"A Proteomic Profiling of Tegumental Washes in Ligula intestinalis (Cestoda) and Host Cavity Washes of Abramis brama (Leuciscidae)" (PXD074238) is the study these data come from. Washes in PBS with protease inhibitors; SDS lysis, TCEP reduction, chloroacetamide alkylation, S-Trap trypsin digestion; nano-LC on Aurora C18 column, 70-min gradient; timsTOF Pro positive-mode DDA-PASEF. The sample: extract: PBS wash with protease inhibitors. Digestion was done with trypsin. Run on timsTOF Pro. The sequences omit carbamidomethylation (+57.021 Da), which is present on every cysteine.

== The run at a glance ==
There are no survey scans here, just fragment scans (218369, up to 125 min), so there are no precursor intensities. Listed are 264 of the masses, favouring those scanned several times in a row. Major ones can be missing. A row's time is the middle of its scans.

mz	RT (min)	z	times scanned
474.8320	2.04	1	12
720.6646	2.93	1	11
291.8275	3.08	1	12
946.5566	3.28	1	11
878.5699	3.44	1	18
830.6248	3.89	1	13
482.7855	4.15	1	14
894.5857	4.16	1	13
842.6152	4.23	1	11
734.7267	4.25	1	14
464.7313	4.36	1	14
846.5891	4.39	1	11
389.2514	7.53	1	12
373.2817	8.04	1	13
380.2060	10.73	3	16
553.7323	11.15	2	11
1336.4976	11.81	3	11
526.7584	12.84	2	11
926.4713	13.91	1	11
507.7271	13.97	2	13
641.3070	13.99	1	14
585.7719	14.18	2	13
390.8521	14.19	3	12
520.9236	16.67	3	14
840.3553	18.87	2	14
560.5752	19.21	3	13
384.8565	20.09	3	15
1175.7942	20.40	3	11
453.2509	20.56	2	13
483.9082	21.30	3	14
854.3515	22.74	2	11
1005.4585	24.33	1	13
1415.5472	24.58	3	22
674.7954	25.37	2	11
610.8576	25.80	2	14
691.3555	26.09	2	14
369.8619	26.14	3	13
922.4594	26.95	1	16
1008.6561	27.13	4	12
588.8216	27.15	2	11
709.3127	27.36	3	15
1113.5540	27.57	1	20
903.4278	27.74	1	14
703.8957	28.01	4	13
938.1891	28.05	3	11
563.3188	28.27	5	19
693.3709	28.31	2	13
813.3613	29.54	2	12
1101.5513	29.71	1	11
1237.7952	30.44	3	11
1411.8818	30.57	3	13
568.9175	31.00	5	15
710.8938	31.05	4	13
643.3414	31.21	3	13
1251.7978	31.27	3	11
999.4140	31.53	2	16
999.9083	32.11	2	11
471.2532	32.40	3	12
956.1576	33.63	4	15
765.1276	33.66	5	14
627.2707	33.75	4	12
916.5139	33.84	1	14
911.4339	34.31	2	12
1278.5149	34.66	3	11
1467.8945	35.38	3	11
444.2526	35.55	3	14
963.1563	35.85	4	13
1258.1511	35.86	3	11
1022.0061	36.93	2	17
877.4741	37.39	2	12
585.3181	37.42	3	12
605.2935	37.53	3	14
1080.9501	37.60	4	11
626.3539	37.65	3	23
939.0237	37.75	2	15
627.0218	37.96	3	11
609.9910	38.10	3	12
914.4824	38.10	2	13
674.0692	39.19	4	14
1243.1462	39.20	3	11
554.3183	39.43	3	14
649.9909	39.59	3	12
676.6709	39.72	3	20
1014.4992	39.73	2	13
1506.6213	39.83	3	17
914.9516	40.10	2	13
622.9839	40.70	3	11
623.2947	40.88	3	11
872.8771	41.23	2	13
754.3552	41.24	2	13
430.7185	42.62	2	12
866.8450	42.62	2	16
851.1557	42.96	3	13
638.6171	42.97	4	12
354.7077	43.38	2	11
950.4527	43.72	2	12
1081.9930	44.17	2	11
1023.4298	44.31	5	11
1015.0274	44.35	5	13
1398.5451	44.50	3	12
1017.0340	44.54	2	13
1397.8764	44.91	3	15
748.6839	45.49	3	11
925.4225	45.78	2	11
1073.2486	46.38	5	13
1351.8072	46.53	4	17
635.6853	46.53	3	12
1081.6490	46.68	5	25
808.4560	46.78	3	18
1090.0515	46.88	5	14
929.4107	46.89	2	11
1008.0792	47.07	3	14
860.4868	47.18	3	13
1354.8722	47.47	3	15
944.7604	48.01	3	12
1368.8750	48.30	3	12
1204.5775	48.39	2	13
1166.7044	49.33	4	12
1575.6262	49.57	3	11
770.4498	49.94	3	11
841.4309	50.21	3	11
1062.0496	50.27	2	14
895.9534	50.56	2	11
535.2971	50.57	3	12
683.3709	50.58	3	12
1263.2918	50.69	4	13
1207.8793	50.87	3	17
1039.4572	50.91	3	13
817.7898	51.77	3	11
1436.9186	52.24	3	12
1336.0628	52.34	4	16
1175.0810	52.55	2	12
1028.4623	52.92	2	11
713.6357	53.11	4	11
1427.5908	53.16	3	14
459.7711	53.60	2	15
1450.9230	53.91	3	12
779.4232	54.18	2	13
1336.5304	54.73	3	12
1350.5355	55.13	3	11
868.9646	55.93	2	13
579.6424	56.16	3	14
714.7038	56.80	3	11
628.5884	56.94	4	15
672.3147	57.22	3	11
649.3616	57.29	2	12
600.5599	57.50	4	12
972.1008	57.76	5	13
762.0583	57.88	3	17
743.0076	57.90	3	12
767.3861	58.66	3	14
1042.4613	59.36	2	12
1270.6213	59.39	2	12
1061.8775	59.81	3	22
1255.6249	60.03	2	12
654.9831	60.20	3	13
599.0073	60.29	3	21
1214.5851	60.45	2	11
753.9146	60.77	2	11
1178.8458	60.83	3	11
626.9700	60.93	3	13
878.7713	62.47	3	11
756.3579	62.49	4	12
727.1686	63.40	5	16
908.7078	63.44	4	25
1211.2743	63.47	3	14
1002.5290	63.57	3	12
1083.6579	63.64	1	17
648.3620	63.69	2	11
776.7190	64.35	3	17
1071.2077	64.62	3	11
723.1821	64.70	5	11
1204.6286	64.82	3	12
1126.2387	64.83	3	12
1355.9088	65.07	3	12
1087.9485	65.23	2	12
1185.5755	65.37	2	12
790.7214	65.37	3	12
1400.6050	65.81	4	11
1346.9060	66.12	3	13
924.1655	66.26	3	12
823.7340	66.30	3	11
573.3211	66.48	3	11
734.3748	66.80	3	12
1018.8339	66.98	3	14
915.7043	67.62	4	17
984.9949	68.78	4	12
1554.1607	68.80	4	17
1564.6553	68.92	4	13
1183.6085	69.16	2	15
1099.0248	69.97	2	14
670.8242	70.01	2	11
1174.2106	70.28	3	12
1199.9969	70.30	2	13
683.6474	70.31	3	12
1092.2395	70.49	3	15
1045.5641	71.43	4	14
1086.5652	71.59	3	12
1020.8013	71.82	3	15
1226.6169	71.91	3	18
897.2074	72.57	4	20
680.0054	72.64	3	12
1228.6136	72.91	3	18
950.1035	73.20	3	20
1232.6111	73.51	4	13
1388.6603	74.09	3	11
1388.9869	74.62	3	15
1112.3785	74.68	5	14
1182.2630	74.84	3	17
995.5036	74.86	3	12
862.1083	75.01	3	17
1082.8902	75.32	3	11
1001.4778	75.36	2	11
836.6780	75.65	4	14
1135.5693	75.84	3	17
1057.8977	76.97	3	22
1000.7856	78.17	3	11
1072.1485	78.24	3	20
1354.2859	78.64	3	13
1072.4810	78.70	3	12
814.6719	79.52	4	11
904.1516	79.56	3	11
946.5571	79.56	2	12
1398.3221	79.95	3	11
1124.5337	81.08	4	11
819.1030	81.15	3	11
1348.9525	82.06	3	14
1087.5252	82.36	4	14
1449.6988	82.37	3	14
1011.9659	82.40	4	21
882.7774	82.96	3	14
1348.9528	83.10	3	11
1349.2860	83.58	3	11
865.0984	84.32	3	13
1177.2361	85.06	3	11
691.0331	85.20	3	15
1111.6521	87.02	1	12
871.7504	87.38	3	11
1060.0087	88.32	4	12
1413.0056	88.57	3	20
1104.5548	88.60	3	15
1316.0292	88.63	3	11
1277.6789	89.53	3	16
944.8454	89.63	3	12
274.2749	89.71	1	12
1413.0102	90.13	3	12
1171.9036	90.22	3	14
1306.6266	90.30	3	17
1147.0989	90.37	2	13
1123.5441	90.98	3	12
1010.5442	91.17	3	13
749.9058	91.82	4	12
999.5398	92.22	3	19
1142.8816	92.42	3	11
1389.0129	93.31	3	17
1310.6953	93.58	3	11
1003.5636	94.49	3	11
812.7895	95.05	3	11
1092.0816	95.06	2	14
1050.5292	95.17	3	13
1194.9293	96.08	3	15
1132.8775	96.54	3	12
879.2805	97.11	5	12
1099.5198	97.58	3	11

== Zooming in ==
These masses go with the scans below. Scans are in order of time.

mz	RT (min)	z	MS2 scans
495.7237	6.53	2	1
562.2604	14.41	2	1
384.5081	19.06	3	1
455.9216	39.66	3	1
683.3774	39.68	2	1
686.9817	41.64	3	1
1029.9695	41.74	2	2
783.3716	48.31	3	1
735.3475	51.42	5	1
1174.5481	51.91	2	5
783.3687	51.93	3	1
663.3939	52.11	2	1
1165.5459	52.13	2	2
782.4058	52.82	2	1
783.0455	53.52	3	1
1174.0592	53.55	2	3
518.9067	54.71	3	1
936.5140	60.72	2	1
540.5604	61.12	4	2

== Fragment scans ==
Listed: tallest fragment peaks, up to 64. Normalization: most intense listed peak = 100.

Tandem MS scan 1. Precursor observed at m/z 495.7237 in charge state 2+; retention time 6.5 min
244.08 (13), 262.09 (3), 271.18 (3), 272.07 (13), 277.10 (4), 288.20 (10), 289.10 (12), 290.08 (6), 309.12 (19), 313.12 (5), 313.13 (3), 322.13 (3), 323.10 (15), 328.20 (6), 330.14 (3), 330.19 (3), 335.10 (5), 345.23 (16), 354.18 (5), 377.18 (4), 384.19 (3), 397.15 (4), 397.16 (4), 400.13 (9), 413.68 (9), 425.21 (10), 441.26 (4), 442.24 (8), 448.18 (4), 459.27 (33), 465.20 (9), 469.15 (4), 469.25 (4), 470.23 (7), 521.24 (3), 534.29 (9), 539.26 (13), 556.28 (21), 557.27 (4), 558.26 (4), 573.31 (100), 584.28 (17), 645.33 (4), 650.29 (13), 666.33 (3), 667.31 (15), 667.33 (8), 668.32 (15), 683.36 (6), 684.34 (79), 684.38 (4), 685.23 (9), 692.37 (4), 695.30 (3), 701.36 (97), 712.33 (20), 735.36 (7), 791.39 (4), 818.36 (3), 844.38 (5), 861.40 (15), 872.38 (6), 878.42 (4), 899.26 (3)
Assignment: ECQNNGLR
Confidence in the match: 99%
Also possible: none
Peak labels: 573.31 = y5 | 701.36 = y6 | 684.34 = y6-17 | 459.27 = y4 | 556.28 = y5-17 | 345.23 = y3 | 861.40 = y7 | 272.07 = b2-18 | 289.10 = int. CQ | 288.20 = y2 | 400.13 = b3-18 | 685.23 = b6-18 | 442.24 = y4-17 | 290.08 = b2 | 328.20 = y3-17 | 844.38 = y7-17 | 262.09 = a2 | 271.18 = y2-17

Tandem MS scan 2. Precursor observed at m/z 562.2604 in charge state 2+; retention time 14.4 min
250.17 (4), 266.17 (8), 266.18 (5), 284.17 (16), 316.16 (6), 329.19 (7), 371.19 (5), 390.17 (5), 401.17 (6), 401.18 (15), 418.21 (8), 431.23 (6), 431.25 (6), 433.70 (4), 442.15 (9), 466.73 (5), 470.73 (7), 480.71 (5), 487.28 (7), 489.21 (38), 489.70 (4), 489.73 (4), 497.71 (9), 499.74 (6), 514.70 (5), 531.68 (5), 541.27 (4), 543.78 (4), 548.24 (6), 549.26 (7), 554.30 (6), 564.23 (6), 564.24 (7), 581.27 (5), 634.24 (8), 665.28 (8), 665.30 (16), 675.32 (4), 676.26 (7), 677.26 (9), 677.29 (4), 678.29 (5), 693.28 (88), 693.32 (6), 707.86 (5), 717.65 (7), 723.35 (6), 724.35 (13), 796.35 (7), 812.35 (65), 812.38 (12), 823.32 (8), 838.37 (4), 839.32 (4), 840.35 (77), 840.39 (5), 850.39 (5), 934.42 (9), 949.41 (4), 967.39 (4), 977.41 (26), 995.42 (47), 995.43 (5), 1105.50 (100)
Assignment: REDYEFHK
Confidence in the match: 98%
Also possible: none
Peak labels: 693.28 = b5 | 840.35 = b6 | 812.35 = a6 | 489.21 = b7(2+) | 977.41 = b7 | 284.17 = y2 | 401.18 = b3 | 823.32 = b6-17 | 564.24 = b4 | 676.26 = b5-17 | 723.35 = y5 | 431.25 = y3 | 949.41 = y7-18 | 838.37 = y6

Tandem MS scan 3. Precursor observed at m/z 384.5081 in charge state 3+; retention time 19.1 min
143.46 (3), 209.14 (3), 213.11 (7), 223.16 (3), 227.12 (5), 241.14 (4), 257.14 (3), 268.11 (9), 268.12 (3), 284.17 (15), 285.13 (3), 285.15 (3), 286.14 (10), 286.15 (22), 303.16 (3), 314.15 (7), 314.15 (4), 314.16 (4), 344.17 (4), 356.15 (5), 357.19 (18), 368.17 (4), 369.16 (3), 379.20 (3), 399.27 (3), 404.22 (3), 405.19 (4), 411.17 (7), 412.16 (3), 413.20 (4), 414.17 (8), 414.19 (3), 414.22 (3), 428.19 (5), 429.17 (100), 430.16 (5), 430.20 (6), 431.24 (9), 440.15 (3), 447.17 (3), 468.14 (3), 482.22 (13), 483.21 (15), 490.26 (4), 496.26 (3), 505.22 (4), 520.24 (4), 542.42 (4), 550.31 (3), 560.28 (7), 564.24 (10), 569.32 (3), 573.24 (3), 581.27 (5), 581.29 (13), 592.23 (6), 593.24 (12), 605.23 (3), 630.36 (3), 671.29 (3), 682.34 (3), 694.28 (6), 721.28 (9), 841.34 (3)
Against scan 2, this peptide measures about 28.00 Da heavier. The peaks in common include that scan's y2 and y3. Moved by the same mass: scan 2's b3 to 429.17, b4 to 592.23, b5 to 721.28.
Assignment: (+27.99)-REDYEFHK
Confidence in the match: 80%
Also possible: none
Peak labels: 429.17 = b3 | 286.15 = a2 | 284.17 = y2 | 564.24 = a4 | 431.24 = y3 | 721.28 = b5 | 414.17 = int. EFH | 314.15 = b2 | 560.28 = y4 | 592.23 = b4 | 285.13 = int. FH

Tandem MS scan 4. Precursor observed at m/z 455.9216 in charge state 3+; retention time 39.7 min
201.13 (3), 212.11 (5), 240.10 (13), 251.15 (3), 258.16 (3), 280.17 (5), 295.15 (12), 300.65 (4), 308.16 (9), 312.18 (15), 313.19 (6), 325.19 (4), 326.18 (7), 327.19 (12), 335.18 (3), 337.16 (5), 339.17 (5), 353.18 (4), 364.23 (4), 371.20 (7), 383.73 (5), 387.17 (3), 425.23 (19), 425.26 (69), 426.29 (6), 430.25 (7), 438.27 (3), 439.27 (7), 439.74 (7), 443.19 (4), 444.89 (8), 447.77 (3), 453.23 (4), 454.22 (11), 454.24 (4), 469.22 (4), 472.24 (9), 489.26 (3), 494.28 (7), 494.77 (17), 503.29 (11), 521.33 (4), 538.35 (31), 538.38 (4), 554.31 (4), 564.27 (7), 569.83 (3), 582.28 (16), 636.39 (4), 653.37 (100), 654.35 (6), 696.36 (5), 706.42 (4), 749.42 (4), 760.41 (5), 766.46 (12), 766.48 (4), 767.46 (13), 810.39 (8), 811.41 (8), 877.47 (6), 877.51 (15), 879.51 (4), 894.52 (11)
Assignment: no peptide assigned

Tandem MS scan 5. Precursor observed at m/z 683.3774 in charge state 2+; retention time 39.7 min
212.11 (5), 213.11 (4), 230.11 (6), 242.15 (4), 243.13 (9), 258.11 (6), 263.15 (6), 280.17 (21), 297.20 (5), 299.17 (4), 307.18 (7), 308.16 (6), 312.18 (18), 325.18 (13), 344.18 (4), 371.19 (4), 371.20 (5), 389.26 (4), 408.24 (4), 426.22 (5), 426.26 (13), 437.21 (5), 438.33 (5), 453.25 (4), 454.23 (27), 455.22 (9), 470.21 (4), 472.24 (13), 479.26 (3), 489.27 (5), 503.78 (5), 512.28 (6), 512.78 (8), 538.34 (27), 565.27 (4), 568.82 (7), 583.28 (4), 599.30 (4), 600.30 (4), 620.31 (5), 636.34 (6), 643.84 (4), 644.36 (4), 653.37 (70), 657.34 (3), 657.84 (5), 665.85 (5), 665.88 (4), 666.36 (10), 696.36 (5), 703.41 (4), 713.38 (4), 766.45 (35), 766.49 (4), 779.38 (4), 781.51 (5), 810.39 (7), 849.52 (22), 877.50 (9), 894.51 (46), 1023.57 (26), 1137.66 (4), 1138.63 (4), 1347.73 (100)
Assignment: QTLEQID(+14.02)VIHR
Confidence in the match: 45%
Also possible: QTLEQIDVIHR(+14.02) - 10%
Localization is not certain.
Peak labels for the first candidate: 653.37 = y5 | 894.51 = y7 | 766.45 = y6 | 454.23 = b4-18 | 1023.57 = y8 | 312.18 = y2 | 325.18 = b3-18 | 472.24 = b4 | 455.22 = b4-17 | 243.13 = int. LE | 568.82 = y9(2+) | 636.34 = y5-17 | 230.11 = b2 | 512.28 = y8(2+) | 696.36 = b6-17 | 503.78 = y8-17(2+) | 371.19 = int. LEQ | 713.38 = b6 | 408.24 = y3-17 | 600.30 = b5 | 344.18 = int. TLE | 583.28 = b5-17

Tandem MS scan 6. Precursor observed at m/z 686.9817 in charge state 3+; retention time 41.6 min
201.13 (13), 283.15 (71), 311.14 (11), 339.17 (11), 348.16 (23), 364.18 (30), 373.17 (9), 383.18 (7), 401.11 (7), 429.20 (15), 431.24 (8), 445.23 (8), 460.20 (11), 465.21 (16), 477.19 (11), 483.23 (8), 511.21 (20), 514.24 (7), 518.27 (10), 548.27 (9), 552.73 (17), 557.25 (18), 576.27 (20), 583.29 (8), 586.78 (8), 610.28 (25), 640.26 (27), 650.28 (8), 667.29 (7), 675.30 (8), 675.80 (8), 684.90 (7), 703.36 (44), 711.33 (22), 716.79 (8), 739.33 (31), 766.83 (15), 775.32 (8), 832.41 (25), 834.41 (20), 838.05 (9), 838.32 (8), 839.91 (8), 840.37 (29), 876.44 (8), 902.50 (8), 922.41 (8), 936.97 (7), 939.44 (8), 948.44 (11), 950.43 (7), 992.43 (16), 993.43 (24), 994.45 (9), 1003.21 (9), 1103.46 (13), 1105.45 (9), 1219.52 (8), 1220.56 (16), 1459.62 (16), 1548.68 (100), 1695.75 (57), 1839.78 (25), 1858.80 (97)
Assignment: TVYFAEEVQCEGQSFHK
Confidence in the match: 99%
Also possible: none
Peak labels: 1548.68 = y13 | 1858.80 = y15 | 1695.75 = y14 | 703.36 = y6 | 739.33 = y12(2+) | 364.18 = b3 | 840.37 = b7 | 610.28 = y10(2+) | 832.41 = y7 | 711.33 = b6 | 992.43 = y8 | 1459.62 = y12-18 | 1103.46 = y9-17 | 201.13 = b2 | 518.27 = y4 | 939.44 = b8 | 431.24 = y3

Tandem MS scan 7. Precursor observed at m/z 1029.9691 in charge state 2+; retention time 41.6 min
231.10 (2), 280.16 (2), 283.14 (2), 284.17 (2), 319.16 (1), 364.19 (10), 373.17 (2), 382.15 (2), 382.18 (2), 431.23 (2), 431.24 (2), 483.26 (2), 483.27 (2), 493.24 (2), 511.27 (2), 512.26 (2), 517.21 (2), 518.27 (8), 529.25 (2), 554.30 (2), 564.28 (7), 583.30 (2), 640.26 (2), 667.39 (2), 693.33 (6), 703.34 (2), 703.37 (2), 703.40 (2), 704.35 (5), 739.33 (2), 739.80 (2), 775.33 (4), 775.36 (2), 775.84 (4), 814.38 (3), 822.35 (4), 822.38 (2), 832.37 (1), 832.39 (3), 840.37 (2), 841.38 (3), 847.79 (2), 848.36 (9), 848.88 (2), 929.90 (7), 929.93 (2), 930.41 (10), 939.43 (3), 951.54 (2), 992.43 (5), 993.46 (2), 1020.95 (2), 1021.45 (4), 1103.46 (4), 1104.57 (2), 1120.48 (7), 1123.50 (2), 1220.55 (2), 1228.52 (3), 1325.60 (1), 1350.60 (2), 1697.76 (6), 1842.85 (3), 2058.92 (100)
The same neutral mass as scan 6, in a different charge state and at about the same time. Shared peaks include scan 6's b7, b8, y3, y4, y6, y7, y8 and y12(2+).
Assignment: TVYFAEEVQCEGQSFHK
Confidence in the match: 99%
Also possible: none
Peak labels: 2058.92 = precursor | 364.19 = b3 | 518.27 = y4 | 1120.48 = y9 | 564.28 = b5-18 | 929.90 = y15(2+) | 693.33 = b6-18 | 992.43 = y8 | 822.35 = b7-18 | 1021.45 = precursor-17(2+) | 1103.46 = y9-17 | 939.43 = b8 | 832.39 = y7 | 814.38 = y7-18 | 284.17 = y2 | 840.37 = b7 | 1020.95 = precursor-18(2+) | 739.33 = y12(2+) | 493.24 = b4-18 | 703.34 = y6 | 431.24 = y3

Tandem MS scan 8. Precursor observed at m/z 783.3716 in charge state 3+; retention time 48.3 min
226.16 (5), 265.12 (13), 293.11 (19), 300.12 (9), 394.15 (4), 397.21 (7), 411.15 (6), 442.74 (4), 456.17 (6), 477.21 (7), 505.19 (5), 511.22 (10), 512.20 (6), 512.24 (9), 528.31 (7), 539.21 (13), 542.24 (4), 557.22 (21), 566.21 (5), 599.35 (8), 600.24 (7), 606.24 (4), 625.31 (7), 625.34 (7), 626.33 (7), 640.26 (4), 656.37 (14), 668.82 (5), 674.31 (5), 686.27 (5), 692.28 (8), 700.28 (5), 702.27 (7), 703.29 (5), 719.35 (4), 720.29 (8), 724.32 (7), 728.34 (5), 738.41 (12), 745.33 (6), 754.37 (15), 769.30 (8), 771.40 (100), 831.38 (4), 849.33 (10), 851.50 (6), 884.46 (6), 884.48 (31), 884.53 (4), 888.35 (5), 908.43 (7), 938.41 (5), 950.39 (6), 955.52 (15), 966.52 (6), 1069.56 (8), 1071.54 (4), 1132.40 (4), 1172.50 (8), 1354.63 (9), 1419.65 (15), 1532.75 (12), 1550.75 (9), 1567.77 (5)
Assignment: YEYTYETESLNALN(+0.98)GAINGPK
Confidence in the match: 99%
Also possible: none
Peak labels: 771.40 = y8 | 884.48 = y9 | 557.22 = b4 | 293.11 = b2 | 754.37 = y8-17 | 955.52 = y10 | 656.37 = y7 | 265.12 = a2 | 539.21 = b4-18 | 849.33 = b6 | 720.29 = b5 | 1069.56 = y11 | 599.35 = y6 | 626.33 = y13-18(2+) | 528.31 = y5 | 702.27 = b5-18 | 950.39 = b7 | 456.17 = b3 | 442.74 = y9(2+)

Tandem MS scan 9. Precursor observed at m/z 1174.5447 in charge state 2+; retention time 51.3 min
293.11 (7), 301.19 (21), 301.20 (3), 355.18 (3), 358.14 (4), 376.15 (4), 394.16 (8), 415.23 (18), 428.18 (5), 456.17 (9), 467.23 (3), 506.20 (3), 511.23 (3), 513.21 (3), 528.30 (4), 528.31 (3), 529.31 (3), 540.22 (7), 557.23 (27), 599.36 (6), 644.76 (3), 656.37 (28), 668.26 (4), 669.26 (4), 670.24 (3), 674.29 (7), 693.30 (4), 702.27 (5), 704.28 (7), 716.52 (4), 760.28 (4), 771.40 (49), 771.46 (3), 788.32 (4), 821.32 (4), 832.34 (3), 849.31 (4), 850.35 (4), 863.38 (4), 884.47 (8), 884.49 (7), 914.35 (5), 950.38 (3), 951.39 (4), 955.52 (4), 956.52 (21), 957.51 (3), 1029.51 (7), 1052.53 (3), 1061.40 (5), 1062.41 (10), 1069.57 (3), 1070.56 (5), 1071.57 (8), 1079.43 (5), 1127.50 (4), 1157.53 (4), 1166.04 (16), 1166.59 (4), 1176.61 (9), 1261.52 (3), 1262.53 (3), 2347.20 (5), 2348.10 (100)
Same neutral mass as scan 8, at another charge, but 3 min later. Shared peaks include scan 8's b7, y5, y6, y7, y8, y9, y10 and y11.
Assignment: YEYTYETESLNALN(+0.98)GAINGPK
Confidence in the match: 99%
Also possible: none
Peak labels: 2348.10 = precursor | 771.40 = y8 | 656.37 = y7 | 557.23 = b4 | 301.19 = y3 | 415.23 = y4 | 1166.04 = precursor-17(2+) | 456.17 = b3 | 394.16 = int. EYT | 884.49 = y9 | 293.11 = b2 | 599.36 = y6 | 1079.43 = b8 | 702.27 = b5-18 | 428.18 = a3 | 1061.40 = b8-18 | 849.31 = b6 | 955.52 = y10 | 376.15 = int. EYT-18 | 1052.53 = y11-17 | 1262.53 = b10-18 iso1 | 528.31 = y5 | 1069.57 = y11 | 950.38 = b7 | 1261.52 = b10-18

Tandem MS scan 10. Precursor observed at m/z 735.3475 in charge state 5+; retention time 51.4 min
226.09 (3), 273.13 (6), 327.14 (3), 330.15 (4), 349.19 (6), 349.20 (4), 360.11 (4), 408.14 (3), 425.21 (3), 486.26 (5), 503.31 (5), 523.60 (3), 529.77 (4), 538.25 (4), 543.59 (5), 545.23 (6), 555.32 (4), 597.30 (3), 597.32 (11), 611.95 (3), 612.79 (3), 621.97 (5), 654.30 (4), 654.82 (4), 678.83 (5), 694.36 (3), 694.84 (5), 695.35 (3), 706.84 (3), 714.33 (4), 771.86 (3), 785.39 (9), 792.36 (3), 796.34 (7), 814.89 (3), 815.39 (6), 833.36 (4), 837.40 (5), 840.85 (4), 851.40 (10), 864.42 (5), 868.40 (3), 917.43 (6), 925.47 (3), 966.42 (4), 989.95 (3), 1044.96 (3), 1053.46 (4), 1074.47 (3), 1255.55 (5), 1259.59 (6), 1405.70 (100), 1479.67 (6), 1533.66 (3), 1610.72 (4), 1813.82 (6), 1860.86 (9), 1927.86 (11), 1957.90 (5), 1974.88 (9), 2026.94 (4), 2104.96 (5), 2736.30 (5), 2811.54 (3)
Assignment: unidentified

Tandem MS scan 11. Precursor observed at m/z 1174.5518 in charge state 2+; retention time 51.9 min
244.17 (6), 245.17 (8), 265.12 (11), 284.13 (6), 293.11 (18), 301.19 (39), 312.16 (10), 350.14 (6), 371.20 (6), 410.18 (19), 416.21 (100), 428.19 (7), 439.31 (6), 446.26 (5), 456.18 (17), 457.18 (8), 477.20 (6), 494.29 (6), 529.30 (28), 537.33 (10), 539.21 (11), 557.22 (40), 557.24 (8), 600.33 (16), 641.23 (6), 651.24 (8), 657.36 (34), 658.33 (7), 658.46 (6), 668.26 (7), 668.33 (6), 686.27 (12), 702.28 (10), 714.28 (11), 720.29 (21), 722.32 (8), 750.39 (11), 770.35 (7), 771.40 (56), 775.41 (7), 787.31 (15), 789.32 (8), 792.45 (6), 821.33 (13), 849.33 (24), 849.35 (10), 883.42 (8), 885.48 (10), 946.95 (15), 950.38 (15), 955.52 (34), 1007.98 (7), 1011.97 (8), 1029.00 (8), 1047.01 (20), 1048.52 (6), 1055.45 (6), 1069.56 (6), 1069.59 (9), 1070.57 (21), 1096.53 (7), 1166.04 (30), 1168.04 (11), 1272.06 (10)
The same neutral mass as scan 8, in a different charge state, but 4 min later. A modification may sit on another residue here, which would move the fragments between the two sites. Shared peaks include that scan's b3, b4, b5, b6, b7, y8, y10 and y11.
Assignment: YEYTYETESLNALNGAIN(+0.98)GPK
Confidence in the match: 99%
Also possible: none
Peak labels: 416.21 = y4 | 771.40 = y8 | 557.22 = b4 | 301.19 = y3 | 657.36 = y7 | 955.52 = y10 | 1166.04 = precursor-17(2+) | 529.30 = y5 | 849.33 = b6 | 720.29 = b5 | 293.11 = b2 | 456.18 = b3 | 600.33 = y6 | 946.95 = y18(2+) | 950.38 = b7 | 821.33 = a6 | 750.39 = y15(2+) | 539.21 = b4-18 | 265.12 = a2 | 702.28 = b5-18 | 428.19 = a3 | 1069.56 = y11

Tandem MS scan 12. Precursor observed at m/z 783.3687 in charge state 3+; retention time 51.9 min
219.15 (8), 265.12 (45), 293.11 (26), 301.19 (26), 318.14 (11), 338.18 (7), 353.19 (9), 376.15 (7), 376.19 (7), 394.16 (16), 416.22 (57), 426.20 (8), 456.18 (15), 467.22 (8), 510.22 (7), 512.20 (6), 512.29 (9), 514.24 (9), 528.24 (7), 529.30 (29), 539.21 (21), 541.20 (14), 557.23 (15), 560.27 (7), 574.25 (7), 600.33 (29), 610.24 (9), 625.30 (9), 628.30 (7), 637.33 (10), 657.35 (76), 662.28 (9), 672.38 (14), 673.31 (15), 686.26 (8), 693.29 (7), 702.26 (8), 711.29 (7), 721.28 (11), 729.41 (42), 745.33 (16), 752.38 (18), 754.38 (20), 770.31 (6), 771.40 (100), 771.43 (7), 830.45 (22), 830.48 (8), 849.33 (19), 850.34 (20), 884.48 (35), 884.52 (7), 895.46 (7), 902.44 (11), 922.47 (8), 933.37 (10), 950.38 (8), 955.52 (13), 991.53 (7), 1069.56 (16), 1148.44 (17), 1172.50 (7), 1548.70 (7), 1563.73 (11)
Same neutral mass as scan 11, at another charge and at about the same time. Shared peaks include that scan's y3, y4, y5, y6, y7, y8, y10 and y11.
Assignment: YEYTYETESLNALNGAIN(+0.98)GPK
Confidence in the match: 99%
Also possible: none
Peak labels: 771.40 = y8 | 657.35 = y7 | 416.22 = y4 | 265.12 = a2 | 884.48 = y9 | 600.33 = y6 | 529.30 = y5 | 301.19 = y3 | 293.11 = b2 | 539.21 = b4-18 | 754.38 = y8-17 | 850.34 = b6 iso1 | 849.33 = b6 | 1148.44 = b9-18 | 1069.56 = y11 | 557.23 = b4 | 456.18 = b3 | 955.52 = y10 | 950.38 = b7 | 702.26 = b5-18

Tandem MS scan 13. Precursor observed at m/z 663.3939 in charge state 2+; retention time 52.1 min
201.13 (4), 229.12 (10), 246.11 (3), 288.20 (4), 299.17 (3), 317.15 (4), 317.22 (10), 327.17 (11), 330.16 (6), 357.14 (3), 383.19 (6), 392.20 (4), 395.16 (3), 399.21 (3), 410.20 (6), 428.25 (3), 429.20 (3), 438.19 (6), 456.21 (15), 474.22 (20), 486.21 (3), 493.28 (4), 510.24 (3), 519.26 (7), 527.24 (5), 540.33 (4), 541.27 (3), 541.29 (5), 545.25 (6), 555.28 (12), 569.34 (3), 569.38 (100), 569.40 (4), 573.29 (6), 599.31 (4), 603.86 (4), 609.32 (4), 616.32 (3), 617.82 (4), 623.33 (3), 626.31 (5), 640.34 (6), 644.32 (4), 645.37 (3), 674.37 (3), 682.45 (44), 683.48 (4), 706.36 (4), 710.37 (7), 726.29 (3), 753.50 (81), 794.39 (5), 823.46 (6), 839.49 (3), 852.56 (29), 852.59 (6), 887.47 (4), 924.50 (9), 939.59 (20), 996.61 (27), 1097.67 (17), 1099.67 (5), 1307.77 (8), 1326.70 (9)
Assignment: VETGSVALPAIIR
Confidence in the match: 99%
Also possible: none
Peak labels: 569.38 = y5 | 753.50 = y7 | 682.45 = y6 | 852.56 = y8 | 996.61 = y10 | 939.59 = y9 | 474.22 = b5 | 1097.67 = y11 | 456.21 = b5-18 | 555.28 = b6-18 | 229.12 = b2 | 330.16 = b3 | 573.29 = b6 | 626.31 = b7-18 | 288.20 = y2 | 644.32 = b7 | 201.13 = a2 | 540.33 = y11-18(2+)

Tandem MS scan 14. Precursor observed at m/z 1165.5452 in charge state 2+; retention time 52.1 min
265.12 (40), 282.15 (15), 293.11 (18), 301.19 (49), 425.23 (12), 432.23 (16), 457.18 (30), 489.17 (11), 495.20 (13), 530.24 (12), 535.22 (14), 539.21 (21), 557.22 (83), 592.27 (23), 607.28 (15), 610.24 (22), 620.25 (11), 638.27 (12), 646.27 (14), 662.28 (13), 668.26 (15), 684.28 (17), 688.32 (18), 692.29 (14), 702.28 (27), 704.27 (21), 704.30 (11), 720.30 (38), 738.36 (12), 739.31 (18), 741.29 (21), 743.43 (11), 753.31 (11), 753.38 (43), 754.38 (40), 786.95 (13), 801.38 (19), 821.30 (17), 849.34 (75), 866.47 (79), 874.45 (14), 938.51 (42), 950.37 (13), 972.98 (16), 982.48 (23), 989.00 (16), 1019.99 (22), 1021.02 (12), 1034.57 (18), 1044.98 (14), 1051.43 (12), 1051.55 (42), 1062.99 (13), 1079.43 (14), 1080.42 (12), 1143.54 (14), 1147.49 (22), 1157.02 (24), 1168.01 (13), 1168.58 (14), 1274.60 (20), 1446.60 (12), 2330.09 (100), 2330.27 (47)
Assignment: YEYTYETESLNALN(-17.03)GAINGPK
Confidence in the match: 30%
Also possible: YEYTYETESLNALNGAIN(-17.03)GPK - 30%
Localization is not certain.
Peak labels for the first candidate: 2330.09 = precursor | 557.22 = b4 | 866.47 = y9 | 849.34 = b6 | 301.19 = y3 | 753.38 = y8 | 1051.55 = y11 | 265.12 = a2 | 720.30 = b5 | 702.28 = b5-18 | 1157.02 = precursor-17(2+) | 539.21 = b4-18 | 293.11 = b2 | 1079.43 = b8 | 950.37 = b7 | 1446.60 = b12-18 | 1051.43 = a8

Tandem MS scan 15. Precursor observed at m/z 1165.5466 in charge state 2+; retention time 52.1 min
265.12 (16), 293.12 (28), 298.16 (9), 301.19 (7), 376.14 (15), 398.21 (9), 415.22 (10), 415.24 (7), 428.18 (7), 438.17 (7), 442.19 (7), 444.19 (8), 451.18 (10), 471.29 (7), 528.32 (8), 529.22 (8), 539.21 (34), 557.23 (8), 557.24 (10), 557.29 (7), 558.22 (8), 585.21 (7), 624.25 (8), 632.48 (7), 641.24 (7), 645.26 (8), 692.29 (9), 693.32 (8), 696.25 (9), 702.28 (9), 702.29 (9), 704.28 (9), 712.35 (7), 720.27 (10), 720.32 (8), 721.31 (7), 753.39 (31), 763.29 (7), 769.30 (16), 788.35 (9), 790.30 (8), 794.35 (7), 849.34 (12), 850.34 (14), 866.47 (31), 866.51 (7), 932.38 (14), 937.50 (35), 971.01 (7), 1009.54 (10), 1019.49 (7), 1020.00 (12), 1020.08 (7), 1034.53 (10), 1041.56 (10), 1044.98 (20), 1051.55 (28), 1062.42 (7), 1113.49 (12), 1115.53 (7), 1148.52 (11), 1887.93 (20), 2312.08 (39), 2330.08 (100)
Relative to scan 9, the neutral mass is about 18.00 Da lighter. Shared peaks include that scan's b2, b4, y3, y4 and y5. Shifted by that mass: that scan's y8 to 753.39.
Assignment: YEYTYETESLNALN(-17.03)GAINGPK
Confidence in the match: 70%
Also possible: none
Peak labels: 2330.08 = precursor | 937.50 = y10 | 539.21 = b4-18 | 753.39 = y8 | 866.47 = y9 | 293.12 = b2 | 1051.55 = y11 | 265.12 = a2 | 932.38 = b7-18 | 1020.00 = y19(2+) iso1 | 849.34 = b6 | 1034.53 = y11-17 | 702.28 = b5-18 | 398.21 = y4-17 | 528.32 = y5 | 557.23 = b4 | 1019.49 = y19(2+) | 301.19 = y3 | 428.18 = a3 | 415.24 = y4 | 438.17 = b3-18

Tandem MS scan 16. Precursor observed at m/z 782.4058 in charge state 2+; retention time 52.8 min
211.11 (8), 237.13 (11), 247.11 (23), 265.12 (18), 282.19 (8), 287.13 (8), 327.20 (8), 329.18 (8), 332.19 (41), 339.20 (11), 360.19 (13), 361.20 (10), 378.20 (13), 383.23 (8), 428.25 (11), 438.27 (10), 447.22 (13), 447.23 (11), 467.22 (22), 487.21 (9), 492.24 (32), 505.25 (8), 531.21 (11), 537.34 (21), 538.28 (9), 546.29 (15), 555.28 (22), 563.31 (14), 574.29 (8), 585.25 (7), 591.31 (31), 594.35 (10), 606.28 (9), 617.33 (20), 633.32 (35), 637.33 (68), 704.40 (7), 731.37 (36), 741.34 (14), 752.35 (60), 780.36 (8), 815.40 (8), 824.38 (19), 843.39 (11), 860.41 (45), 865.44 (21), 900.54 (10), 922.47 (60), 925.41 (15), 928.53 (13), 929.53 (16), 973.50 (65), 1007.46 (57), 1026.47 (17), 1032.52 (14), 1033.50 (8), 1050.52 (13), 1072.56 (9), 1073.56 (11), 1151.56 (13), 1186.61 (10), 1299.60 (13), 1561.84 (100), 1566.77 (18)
Assignment: YTLNVLENLGDGQK
Confidence in the match: 99%
Also possible: none
Peak labels: 973.50 = y9 | 860.41 = y8 | 332.19 = y3 | 731.37 = y7 | 492.24 = b4 | 591.31 = b5 | 247.11 = b2-18 | 617.33 = y6 | 265.12 = b2 | 378.20 = b3 | 360.19 = b3-18 | 447.22 = y4 | 237.13 = a2 | 843.39 = y8-17 | 1073.56 = y10 iso1 | 428.25 = int. TLNV | 1186.61 = y11 | 1072.56 = y10 | 487.21 = y5-17 | 574.29 = b5-17 | 704.40 = b6

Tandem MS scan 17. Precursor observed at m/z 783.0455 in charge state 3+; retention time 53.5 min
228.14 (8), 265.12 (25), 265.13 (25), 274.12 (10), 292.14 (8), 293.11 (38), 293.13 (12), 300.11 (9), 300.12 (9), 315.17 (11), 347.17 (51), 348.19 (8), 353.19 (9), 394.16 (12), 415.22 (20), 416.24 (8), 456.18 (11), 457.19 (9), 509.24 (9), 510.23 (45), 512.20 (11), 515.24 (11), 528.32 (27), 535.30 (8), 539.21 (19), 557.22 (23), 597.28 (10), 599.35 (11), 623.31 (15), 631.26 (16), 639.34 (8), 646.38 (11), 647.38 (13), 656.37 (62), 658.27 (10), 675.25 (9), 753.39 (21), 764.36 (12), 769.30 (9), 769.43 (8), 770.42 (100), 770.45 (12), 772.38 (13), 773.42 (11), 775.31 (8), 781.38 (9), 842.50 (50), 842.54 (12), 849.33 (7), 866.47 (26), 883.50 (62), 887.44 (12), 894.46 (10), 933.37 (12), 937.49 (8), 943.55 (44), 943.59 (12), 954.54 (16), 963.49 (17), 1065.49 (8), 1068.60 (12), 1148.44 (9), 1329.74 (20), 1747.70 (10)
Compared with scan 9, the neutral mass is about 0.96 Da lighter. The peaks in common include that scan's b2, b3, b4, b6, y4, y5, y6 and y7. Moved by the same mass: that scan's y11 to 1068.60.
Assignment: YEYTYETESLNALNGAINGPK
Confidence in the match: 99%
Also possible: none
Peak labels: 770.42 = y8 | 883.50 = y9 | 656.37 = y7 | 293.11 = b2 | 528.32 = y5 | 866.47 = y9-17 | 265.12 = a2 | 557.22 = b4 | 753.39 = y8-17 | 415.22 = y4 | 539.21 = b4-18 | 954.54 = y10 | 1068.60 = y11 | 887.44 = y17-17(2+) | 599.35 = y6 | 456.18 = b3 | 315.17 = int. SLN | 1148.44 = b9-18 | 639.34 = y7-17 | 849.33 = b6

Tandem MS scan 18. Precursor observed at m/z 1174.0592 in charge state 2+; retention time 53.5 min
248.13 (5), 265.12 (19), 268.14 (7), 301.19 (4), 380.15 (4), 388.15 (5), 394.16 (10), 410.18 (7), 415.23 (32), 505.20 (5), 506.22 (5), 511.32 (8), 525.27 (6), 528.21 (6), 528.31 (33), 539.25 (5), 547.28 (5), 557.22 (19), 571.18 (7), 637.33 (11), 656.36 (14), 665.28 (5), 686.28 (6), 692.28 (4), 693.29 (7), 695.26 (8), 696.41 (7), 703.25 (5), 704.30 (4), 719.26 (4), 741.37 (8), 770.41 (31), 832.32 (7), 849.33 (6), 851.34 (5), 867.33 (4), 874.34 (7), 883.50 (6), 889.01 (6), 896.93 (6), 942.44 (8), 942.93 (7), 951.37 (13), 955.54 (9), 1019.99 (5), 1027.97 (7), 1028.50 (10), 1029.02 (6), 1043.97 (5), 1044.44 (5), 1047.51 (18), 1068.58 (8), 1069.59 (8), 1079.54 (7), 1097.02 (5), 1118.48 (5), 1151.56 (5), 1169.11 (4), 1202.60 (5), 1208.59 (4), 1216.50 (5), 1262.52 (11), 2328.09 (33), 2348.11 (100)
Same neutral mass as scan 17, in a different charge state and at about the same time. Shared peaks include that scan's b4, b6, y5, y7, y8, y9 and y11.
Assignment: YEYTYETESLNALNGAINGPK
Confidence in the match: 90%
Also possible: none
Peak labels: 528.31 = y5 | 415.23 = y4 | 770.41 = y8 | 265.12 = a2 | 557.22 = b4 | 656.36 = y7 | 394.16 = int. EYT | 741.37 = y15-17(2+) | 1068.58 = y11 | 849.33 = b6 | 883.50 = y9 | 301.19 = y3

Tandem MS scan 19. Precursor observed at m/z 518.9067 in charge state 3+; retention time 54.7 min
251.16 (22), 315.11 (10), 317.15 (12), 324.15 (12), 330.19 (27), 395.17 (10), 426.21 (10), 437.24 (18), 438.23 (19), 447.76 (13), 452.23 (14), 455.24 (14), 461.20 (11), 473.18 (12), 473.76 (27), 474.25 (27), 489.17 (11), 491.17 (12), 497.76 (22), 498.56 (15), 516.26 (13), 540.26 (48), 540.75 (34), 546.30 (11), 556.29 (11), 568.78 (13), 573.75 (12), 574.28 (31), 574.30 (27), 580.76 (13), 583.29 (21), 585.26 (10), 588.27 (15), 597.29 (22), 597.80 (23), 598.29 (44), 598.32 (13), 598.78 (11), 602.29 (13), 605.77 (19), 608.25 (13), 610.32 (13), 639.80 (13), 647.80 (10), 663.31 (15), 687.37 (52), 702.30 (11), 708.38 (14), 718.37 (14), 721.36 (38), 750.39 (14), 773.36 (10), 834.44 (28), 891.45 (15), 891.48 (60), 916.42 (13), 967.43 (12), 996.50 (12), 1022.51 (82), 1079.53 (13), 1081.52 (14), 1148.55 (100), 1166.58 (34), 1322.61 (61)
Assignment: IHWHLFGMGNEVD
Confidence in the match: 99%
Also possible: none
Peak labels: 1022.51 = b8 | 1322.61 = b11 | 687.37 = b5 | 540.26 = b9(2+) | 574.28 = b4 | 834.44 = b6 | 597.29 = b10(2+) | 891.45 = b7 | 1079.53 = b9 | 556.29 = b4-18 | 546.30 = a4

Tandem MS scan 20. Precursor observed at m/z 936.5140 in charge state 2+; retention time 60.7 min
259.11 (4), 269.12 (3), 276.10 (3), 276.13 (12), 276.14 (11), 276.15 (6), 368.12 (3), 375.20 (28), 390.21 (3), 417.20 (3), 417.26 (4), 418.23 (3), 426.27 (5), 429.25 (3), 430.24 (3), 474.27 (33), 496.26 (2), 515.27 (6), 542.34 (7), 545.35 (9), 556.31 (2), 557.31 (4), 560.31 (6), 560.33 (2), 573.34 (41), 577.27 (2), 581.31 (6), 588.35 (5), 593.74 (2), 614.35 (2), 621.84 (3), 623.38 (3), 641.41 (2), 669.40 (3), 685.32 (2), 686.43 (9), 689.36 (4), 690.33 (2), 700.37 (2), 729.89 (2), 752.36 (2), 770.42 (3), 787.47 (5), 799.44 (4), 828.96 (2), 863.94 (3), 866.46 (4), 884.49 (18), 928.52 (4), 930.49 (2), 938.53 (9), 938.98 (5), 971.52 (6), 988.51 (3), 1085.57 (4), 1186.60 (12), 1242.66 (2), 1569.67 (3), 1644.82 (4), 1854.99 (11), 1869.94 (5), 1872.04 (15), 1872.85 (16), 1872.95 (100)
Assignment: FQVVVLTNTPLEDQLR
Confidence in the match: 90%
Also possible: none
Peak labels: 573.34 = b5 | 474.27 = b4 | 375.20 = b3 | 884.49 = b8-17 | 1186.60 = y10 | 276.13 = b2 | 686.43 = b6 | 545.35 = a5 | 971.52 = y8 | 787.47 = b7 | 426.27 = int. QVVV | 259.11 = b2-17 | 1085.57 = y9 | 669.40 = b6-17 | 556.31 = b5-17

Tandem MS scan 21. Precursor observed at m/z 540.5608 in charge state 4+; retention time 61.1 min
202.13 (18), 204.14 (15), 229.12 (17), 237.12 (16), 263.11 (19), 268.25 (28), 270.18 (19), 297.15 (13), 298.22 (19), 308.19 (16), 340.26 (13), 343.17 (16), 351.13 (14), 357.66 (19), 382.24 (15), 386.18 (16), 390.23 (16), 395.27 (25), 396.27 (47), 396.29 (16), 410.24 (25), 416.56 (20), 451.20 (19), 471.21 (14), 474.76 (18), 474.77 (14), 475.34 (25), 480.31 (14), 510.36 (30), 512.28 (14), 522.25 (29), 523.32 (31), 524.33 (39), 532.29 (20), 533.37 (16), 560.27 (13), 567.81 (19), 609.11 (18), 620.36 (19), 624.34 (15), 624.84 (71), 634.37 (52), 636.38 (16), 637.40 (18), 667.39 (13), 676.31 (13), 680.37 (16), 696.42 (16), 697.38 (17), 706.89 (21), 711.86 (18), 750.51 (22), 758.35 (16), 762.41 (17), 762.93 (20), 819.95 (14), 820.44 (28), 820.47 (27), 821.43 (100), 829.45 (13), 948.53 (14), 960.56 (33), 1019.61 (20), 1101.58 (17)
Assignment: IGAPALLLYIDAKGETMVKR
Confidence in the match: 90%
Also possible: none
Peak labels: 634.37 = y5 | 523.32 = b6 | 820.44 = y7 | 410.24 = b5 | 416.56 = y11(3+) | 567.81 = y10(2+) | 762.41 = y13(2+) | 382.24 = a5 | 624.34 = y11(2+) | 948.53 = y8 | 474.77 = y8(2+)

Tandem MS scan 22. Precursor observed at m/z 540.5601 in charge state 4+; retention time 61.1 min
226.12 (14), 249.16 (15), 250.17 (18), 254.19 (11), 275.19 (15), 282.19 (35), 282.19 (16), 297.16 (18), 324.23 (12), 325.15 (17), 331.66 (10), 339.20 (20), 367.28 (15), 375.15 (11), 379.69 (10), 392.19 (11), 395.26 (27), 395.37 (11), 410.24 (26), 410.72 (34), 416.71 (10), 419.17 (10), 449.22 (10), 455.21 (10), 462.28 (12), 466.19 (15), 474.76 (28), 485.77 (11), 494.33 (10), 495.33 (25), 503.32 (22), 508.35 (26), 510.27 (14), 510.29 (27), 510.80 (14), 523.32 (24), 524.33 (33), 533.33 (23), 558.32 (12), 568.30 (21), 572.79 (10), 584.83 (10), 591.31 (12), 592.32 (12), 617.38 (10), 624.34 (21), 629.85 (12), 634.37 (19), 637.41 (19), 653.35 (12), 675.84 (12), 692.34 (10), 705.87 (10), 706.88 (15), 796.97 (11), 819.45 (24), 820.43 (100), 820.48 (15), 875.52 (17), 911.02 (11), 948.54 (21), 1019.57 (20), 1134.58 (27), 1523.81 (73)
The same precursor as scan 21 and at about the same time. The peaks in common include scan 21's b5, b6, y5, y7, y8 and y11(2+).
Assignment: IGAPALLLYIDAKGETMVKR
Confidence in the match: 99%
Also possible: none
Peak labels: 820.43 = y7 | 1523.81 = y13 | 410.72 = y7(2+) | 474.76 = y8(2+) | 395.26 = int. PALL | 510.29 = y9(2+) | 1134.58 = y10 | 508.35 = int. PALLL | 410.24 = b5 | 495.33 = a6 | 523.32 = b6 | 533.33 = y4 | 503.32 = int. LLLY | 624.34 = y11(2+) | 948.54 = y8 | 1019.57 = y9 | 339.20 = b4 | 634.37 = y5 | 297.16 = int. GAPA | 911.02 = y16(2+) | 705.87 = y12(2+)

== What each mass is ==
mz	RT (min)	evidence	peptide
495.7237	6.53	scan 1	ECQNNGLR
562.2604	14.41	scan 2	REDYEFHK
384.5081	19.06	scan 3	(+27.99)-REDYEFHK (uncertain)
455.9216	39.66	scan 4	unlabelled
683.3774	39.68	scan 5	QTLEQID(+14.02)VIHR (only a guess)
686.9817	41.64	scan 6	TVYFAEEVQCEGQSFHK
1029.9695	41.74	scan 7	TVYFAEEVQCEGQSFHK
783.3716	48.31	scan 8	YEYTYETESLNALN(+0.98)GAINGPK
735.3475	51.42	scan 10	unlabelled
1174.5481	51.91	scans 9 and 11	YEYTYETESLNALN(+0.98)GAINGPK
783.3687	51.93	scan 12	YEYTYETESLNALNGAIN(+0.98)GPK
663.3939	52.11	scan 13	VETGSVALPAIIR
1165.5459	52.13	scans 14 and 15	YEYTYETESLNALN(-17.03)GAINGPK (uncertain)
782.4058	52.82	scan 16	YTLNVLENLGDGQK
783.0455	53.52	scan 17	YEYTYETESLNALNGAINGPK
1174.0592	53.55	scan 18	YEYTYETESLNALNGAINGPK
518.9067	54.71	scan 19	IHWHLFGMGNEVD
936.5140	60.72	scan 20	FQVVVLTNTPLEDQLR
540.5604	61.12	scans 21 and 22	IGAPALLLYIDAKGETMVKR